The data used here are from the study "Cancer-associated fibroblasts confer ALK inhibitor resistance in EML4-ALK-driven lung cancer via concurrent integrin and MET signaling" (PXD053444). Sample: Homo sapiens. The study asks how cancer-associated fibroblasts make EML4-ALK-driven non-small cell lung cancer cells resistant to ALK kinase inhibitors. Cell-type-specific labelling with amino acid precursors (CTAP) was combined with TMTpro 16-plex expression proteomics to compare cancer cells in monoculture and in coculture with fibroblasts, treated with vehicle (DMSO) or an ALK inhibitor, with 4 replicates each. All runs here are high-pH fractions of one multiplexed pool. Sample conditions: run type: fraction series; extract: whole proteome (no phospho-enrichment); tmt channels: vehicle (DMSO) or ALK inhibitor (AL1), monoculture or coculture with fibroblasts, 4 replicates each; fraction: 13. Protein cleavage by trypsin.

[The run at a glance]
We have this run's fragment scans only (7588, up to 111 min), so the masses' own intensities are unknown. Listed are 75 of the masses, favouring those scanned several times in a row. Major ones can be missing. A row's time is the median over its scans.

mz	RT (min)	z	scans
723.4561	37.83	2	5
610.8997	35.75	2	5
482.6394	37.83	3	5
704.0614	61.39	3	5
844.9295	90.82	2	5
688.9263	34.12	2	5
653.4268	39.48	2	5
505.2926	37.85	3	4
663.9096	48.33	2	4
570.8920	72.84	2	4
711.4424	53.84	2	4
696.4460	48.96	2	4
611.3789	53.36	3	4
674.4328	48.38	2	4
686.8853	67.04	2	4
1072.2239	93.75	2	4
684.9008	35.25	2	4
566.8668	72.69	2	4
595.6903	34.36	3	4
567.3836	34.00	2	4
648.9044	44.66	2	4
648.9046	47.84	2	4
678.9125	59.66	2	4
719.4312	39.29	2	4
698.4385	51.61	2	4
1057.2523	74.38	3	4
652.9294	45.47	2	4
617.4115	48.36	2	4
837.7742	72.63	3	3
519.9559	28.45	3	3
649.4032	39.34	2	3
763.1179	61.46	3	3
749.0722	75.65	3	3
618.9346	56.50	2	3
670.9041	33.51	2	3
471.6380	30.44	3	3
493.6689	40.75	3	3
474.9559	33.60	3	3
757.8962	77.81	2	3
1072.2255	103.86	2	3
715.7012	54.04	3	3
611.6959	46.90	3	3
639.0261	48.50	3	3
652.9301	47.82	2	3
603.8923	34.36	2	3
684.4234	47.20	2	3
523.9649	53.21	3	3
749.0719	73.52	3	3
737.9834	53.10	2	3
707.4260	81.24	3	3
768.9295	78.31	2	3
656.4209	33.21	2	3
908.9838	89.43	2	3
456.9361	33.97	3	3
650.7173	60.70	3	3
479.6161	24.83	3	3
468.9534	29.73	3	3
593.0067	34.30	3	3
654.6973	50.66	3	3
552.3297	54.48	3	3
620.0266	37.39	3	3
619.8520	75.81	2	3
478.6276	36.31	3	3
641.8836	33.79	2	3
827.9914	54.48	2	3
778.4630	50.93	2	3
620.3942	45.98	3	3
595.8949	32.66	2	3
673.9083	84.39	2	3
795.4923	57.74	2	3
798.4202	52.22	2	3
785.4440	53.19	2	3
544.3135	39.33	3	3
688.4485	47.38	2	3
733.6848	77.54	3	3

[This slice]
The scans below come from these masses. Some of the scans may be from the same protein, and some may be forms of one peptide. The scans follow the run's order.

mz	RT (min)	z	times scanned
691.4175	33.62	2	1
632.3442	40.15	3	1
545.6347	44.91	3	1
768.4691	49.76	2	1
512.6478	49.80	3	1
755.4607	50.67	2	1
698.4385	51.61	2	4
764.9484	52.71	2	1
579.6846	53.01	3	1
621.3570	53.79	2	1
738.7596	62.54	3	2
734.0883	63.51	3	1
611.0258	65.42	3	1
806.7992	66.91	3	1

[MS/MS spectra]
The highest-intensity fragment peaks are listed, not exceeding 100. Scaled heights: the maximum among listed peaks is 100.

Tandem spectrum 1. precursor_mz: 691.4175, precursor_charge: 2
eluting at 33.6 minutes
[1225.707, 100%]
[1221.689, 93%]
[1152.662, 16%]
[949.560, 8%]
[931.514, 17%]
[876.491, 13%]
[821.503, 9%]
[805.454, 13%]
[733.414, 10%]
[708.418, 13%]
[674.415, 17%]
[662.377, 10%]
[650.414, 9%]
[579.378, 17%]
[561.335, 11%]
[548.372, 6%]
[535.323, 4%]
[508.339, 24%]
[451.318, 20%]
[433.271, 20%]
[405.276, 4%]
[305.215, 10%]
Candidate: [+304.2071]-QQIAEGK[+304.2071]
Confidence: fairly high, 85%
Protein: Myomegalin (PDE4DIP, Q5VU43)
Explained peaks: cleaved tag at 305.215, a1 at 405.276, b1 at 433.271, y1 at 451.318, y2 at 508.339, b2 at 561.335, b3 at 674.415, y4 at 708.418, y5 at 821.503, b6 at 931.514, y6 at 949.560

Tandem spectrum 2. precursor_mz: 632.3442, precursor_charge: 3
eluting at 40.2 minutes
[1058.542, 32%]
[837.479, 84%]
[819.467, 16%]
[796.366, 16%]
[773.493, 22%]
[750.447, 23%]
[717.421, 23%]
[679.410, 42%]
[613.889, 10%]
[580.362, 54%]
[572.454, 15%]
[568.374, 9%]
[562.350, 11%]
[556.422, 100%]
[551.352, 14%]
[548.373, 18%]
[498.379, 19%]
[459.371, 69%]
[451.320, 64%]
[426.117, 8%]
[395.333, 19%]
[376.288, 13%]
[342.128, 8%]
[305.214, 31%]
Candidate: [+304.2071]-VFQASPEDHEK[+304.2071]
Confidence: high, 99%
Protein: Large ribosomal subunit protein uL30m (MRPL30, Q8TCC3)
Explained peaks: cleaved tag at 305.214, int PED at 342.128, a1 at 376.288, y1 at 451.320, b2 at 551.352, y2-18 at 562.350, y2 at 580.362, b3 at 679.410, y3 at 717.421, b4 at 750.447, b5-18 at 819.467, b5 at 837.479, y6 at 1058.542

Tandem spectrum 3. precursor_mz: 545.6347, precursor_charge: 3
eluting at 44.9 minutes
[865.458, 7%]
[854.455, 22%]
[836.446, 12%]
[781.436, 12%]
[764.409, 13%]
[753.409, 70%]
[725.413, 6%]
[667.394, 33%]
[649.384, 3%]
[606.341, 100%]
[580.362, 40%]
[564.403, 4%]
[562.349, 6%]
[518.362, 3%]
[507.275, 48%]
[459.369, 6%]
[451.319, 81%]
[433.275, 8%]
Candidate: [+304.2071]-SDVFTNSEK[+304.2071]
Confidence: high, 99%
Protein: Exocyst complex component 5 (EXOC5, O00471)
Explained peaks: y1 at 451.319, b2 at 507.275, y2-18 at 562.349, y2 at 580.362, b3 at 606.341, y3-18 at 649.384, y3 at 667.394, a4 at 725.413, b4 at 753.409, y4-17 at 764.409, y4 at 781.436, b5-18 at 836.446, b5 at 854.455, y5-17 at 865.458

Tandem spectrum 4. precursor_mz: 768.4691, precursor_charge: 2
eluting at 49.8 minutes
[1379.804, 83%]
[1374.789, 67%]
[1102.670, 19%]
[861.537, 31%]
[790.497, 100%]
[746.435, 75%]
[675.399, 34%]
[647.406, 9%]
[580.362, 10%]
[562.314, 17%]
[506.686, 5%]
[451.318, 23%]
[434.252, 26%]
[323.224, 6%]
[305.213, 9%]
Candidate: [+304.2071]-EQLAPLEK[+304.2071]
Confidence: high, 99%
Protein: Calcium uniporter protein, mitochondrial (MCU, Q8NE86)
Explained peaks: cleaved tag at 305.213, b1 at 434.252, y1 at 451.318, b2 at 562.314, y2 at 580.362, a3 at 647.406, b3 at 675.399, b4 at 746.435, y4 at 790.497, y5 at 861.537, y7 at 1102.670

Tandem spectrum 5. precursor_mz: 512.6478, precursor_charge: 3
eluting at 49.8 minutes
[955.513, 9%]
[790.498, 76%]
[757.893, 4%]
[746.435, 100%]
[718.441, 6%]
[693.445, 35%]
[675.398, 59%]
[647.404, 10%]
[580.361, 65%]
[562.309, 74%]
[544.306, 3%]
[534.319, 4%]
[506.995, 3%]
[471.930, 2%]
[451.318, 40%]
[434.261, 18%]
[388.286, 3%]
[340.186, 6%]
The same neutral mass as scan 4, in a different charge state and at about the same time. The peaks in common include scan 4's b1, b2, b3, b4, y1, y2 and y4.
Candidate: [+304.2071]-EQLAPLEK[+304.2071]
Confidence: high, 99%
Protein: Calcium uniporter protein, mitochondrial (MCU, Q8NE86)
Explained peaks: int PLE at 340.186, b1 at 434.261, y1 at 451.318, a2 at 534.319, b2-18 at 544.306, b2 at 562.309, y2 at 580.361, a3 at 647.404, b3 at 675.398, y3 at 693.445, a4 at 718.441, b4 at 746.435, y4 at 790.498

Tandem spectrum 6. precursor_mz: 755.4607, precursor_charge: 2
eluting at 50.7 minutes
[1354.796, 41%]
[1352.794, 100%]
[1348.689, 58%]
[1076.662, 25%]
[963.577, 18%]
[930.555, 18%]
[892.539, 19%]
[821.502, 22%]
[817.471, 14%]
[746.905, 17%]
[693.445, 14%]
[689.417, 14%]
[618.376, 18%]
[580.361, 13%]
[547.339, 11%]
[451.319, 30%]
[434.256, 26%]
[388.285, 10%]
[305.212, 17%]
Candidate: [+304.2071]-ELAAQLEK[+304.2071]
Confidence: high, 99%
Protein: Guanylate-binding protein 1 (GBP1, P32455)
Explained peaks: cleaved tag at 305.212, b1 at 434.256, y1 at 451.319, b2 at 547.339, y2 at 580.361, b3 at 618.376, b4 at 689.417, y3 at 693.445, b5 at 817.471, y4 at 821.502, y5 at 892.539, b6 at 930.555, y6 at 963.577, y7 at 1076.662

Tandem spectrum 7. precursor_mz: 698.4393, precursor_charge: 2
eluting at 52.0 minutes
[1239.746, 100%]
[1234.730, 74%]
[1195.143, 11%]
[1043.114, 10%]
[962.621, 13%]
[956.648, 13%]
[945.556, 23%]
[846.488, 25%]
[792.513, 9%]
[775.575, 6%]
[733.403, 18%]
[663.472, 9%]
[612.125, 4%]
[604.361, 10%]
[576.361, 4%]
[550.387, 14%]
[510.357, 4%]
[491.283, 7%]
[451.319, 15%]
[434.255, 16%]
Candidate: [+304.2071]-EGLEIVK[+304.2071]
Confidence: high, 99%
Protein: X-ray repair cross-complementing protein 5 (XRCC5, P13010)
Explained peaks: b1 at 434.255, y1 at 451.319, b2 at 491.283, y2 at 550.387, a3 at 576.361, b3 at 604.361, y3 at 663.472, b4 at 733.403, y4 at 792.513, b5 at 846.488, b6 at 945.556, y6 at 962.621

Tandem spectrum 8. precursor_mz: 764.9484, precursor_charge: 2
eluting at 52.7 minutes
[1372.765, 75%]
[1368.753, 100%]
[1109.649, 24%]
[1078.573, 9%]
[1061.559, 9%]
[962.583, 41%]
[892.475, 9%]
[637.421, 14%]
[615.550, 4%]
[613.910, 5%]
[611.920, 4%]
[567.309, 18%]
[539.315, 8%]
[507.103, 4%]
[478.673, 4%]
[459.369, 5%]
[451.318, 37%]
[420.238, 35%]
Candidate: [+304.2071]-DFPVESVK[+304.2071]
Confidence: high, 98%
Protein: Pinin (PNN, Q9H307)
Explained peaks: b1 at 420.238, y1 at 451.318, a2 at 539.315, b2 at 567.309, y3 at 637.421, b5 at 892.475, y6 at 962.583, b7 at 1078.573, y7 at 1109.649

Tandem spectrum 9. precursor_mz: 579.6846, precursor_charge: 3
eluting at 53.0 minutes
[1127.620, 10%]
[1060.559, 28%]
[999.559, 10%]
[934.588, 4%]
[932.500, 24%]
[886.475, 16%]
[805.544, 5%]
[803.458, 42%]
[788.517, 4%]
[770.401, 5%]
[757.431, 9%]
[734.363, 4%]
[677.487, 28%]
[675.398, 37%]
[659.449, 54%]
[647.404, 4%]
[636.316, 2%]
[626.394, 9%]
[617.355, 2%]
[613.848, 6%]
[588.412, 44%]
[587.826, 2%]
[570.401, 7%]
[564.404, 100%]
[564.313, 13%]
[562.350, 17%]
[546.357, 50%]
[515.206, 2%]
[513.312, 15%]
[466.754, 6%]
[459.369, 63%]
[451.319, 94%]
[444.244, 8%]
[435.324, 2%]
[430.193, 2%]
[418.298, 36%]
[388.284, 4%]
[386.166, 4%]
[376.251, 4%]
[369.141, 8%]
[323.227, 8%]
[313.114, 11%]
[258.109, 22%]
Candidate: [+304.2071]-LQEQEQLLK[+304.2071]
Confidence: high, 99%
Protein: Guanylate-binding protein 1 (GBP1, P32455)
Explained peaks: int QE at 258.109, int QEQ at 386.166, b1 at 418.298, y1 at 451.319, int QEQE at 515.206, b2 at 546.357, y2 at 564.404, a3 at 647.404, b3 at 675.398, y3 at 677.487, y4-17 at 788.517, b4 at 803.458, y4 at 805.544, b5 at 932.500, y5 at 934.588, b6 at 1060.559

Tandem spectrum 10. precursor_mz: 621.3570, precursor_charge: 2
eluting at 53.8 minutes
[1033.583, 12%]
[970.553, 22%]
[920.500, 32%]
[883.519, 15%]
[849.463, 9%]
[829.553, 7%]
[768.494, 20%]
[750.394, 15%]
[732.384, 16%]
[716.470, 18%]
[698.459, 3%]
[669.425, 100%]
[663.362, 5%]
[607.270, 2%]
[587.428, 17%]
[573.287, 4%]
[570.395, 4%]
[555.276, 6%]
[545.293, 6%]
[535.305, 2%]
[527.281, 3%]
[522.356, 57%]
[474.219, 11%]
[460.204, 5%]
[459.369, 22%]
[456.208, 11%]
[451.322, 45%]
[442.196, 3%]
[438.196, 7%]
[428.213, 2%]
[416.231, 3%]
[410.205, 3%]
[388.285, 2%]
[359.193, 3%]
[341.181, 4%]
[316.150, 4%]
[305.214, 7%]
Candidate: TGISDVFAK[+304.2071]
Confidence: high, 99%
Protein: Nucleolin (NCL, P19338)
Explained peaks: cleaved tag at 305.214, int ISD at 316.150, b4-18 at 341.181, b4 at 359.193, y1 at 451.322, b5-18 at 456.208, b5 at 474.219, y2 at 522.356, a6 at 545.293, b6-18 at 555.276, b6 at 573.287, y3 at 669.425, y4 at 768.494, y5 at 883.519, y6 at 970.553

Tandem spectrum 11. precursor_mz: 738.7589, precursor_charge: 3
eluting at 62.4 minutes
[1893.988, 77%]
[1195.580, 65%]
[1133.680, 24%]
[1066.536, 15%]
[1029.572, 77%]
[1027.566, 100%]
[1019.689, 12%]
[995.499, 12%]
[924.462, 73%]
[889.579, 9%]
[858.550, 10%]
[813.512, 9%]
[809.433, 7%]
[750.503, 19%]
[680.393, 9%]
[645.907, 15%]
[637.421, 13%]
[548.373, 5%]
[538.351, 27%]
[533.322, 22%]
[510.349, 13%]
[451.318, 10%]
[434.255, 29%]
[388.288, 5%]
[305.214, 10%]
Candidate: [+304.2071]-EVFEDAAEIRLVSK[+304.2071]
Confidence: high, 99%
Protein: Nucleolin (NCL, P19338)
Explained peaks: cleaved tag at 305.214, b1 at 434.255, y1 at 451.318, y6(2+) at 510.349, b2 at 533.322, y2 at 538.351, y3 at 637.421, y9(2+) at 645.907, b3 at 680.393, y4 at 750.503, b4 at 809.433, y5-17 at 889.579, b5 at 924.462, b6 at 995.499, y6 at 1019.689, b7 at 1066.536, b8 at 1195.580

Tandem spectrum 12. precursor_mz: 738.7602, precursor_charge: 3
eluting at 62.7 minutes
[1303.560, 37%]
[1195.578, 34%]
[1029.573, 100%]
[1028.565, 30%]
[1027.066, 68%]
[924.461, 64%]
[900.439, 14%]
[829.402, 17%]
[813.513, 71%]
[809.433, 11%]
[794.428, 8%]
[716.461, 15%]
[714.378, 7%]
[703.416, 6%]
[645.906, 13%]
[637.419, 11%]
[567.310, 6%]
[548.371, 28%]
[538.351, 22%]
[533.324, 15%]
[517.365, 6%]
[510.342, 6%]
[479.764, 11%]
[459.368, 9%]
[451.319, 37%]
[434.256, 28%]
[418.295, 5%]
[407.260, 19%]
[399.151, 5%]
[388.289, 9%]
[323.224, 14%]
The same precursor as scan 11 and at about the same time. The peaks in common include that scan's b4, b5, b8, y1, y2, y3, y6(2+) and y9(2+).
Candidate: [+304.2071]-EVFEDAAEIRLVSK[+304.2071]
Confidence: high, 99%
Protein: Nucleolin (NCL, P19338)
Explained peaks: b1 at 434.256, y1 at 451.319, y6(2+) at 510.342, b2 at 533.324, y2 at 538.351, y3 at 637.419, y9(2+) at 645.906, y10(2+) at 703.416, b4 at 809.433, b5 at 924.461, b8 at 1195.578

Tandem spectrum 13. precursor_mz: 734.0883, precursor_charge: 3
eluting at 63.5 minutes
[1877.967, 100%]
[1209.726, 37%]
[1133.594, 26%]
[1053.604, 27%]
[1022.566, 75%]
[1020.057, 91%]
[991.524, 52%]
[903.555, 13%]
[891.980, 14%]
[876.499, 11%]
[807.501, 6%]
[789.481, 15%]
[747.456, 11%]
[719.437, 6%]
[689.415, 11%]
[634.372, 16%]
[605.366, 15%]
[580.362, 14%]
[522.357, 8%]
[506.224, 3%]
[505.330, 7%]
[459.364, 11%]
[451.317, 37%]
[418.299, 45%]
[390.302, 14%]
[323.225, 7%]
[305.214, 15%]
Candidate: [+304.2071]-ISEIEDAAFLAREK[+304.2071]
Confidence: high, 99%
Protein: Erlin-2 (ERLIN2, O94905) (or a close relative)
Explained peaks: cleaved tag at 305.214, a1 at 390.302, b1 at 418.299, y1 at 451.317, b2 at 505.330, y2 at 580.362, y8(2+) at 605.366, b3 at 634.372, y3-17 at 719.437, b4 at 747.456, y4 at 807.501, b5 at 876.499, y13(2+) at 891.980, y5-17 at 903.555, b6 at 991.524, b8 at 1133.594, y8 at 1209.726

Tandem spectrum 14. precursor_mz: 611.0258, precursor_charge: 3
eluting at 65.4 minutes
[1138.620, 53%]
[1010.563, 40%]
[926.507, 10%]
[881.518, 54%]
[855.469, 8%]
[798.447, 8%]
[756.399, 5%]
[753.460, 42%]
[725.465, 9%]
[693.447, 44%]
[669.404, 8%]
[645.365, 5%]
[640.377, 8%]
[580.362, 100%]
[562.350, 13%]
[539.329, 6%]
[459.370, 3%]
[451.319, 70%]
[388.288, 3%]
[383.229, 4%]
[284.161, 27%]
Candidate: [+42.0106]-AVAVRTLQEQLEK[+304.2071]
Confidence: high, 99%
Protein: Pinin (PNN, Q9H307)
Explained peaks: b3 at 284.161, b4 at 383.229, y1 at 451.319, b5 at 539.329, y2-18 at 562.350, y2 at 580.362, b6 at 640.377, y3 at 693.447, a7 at 725.465, b7 at 753.460, b8 at 881.518, b9 at 1010.563, b10 at 1138.620

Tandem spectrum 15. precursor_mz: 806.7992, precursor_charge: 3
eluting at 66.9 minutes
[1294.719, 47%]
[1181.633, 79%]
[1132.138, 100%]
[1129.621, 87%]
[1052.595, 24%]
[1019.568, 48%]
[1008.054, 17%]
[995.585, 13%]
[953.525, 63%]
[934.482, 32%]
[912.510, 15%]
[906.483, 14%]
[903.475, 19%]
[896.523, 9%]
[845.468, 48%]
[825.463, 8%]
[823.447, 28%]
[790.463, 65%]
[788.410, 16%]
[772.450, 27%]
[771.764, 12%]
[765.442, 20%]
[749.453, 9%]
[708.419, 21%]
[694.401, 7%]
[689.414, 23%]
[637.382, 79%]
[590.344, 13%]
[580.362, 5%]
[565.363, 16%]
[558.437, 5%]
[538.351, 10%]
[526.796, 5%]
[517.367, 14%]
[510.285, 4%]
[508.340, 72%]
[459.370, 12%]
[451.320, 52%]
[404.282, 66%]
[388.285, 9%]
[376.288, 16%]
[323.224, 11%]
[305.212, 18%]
Candidate: [+304.2071]-VITMFVQRQVFAENK[+304.2071]
Confidence: high, 99%
Protein: X-ray repair cross-complementing protein 5 (XRCC5, P13010)
Explained peaks: cleaved tag at 305.212, a1 at 376.288, b1 at 404.282, y1 at 451.320, b2 at 517.367, y2 at 565.363, y3 at 694.401, b4 at 749.453, y4 at 765.442, b5 at 896.523, y5 at 912.510, b6 at 995.585, y14(2+) at 1008.054

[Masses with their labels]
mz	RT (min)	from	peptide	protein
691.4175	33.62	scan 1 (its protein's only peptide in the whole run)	[+304.2071]-QQIAEGK[+304.2071]	PDE4DIP (rests on one peptide)
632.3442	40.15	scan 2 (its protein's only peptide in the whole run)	[+304.2071]-VFQASPEDHEK[+304.2071]	MRPL30 (rests on one peptide)
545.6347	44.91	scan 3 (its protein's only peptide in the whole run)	[+304.2071]-SDVFTNSEK[+304.2071]	EXOC5 (rests on one peptide)
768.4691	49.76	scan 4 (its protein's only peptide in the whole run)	[+304.2071]-EQLAPLEK[+304.2071]	MCU (rests on one peptide)
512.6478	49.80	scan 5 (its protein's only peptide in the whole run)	[+304.2071]-EQLAPLEK[+304.2071]	MCU (rests on one peptide)
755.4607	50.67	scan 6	[+304.2071]-ELAAQLEK[+304.2071]	GBP1
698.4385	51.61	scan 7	[+304.2071]-EGLEIVK[+304.2071]	XRCC5
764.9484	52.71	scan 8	[+304.2071]-DFPVESVK[+304.2071]	PNN
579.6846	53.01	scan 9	[+304.2071]-LQEQEQLLK[+304.2071]	GBP1
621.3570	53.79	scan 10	TGISDVFAK[+304.2071]	NCL
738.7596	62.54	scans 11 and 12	[+304.2071]-EVFEDAAEIRLVSK[+304.2071]	NCL
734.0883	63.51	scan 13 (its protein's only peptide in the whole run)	[+304.2071]-ISEIEDAAFLAREK[+304.2071]	ERLIN2 (or a close relative) (rests on one peptide)
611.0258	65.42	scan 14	[+42.0106]-AVAVRTLQEQLEK[+304.2071]	PNN
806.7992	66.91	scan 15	[+304.2071]-VITMFVQRQVFAENK[+304.2071]	XRCC5

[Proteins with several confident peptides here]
- Scans 6 and 9: 2 peptides of Guanylate-binding protein 1 (GBP1, P32455). These scans cover residues 383-390 and 554-562 of its 592 residues.
- Scans 7 and 15: 2 peptides of X-ray repair cross-complementing protein 5 (XRCC5, P13010). These scans cover residues 37-51 and 203-209 of its 732 residues.
- Scans 8 and 14: 2 peptides of Pinin (PNN, Q9H307). These scans cover residues 2-14 and 529-536 of its 717 residues.
- Scans 10, 11 and 12: 2 peptides of Nucleolin (NCL, P19338). These scans cover residues 325-333 and 411-424 of its 710 residues.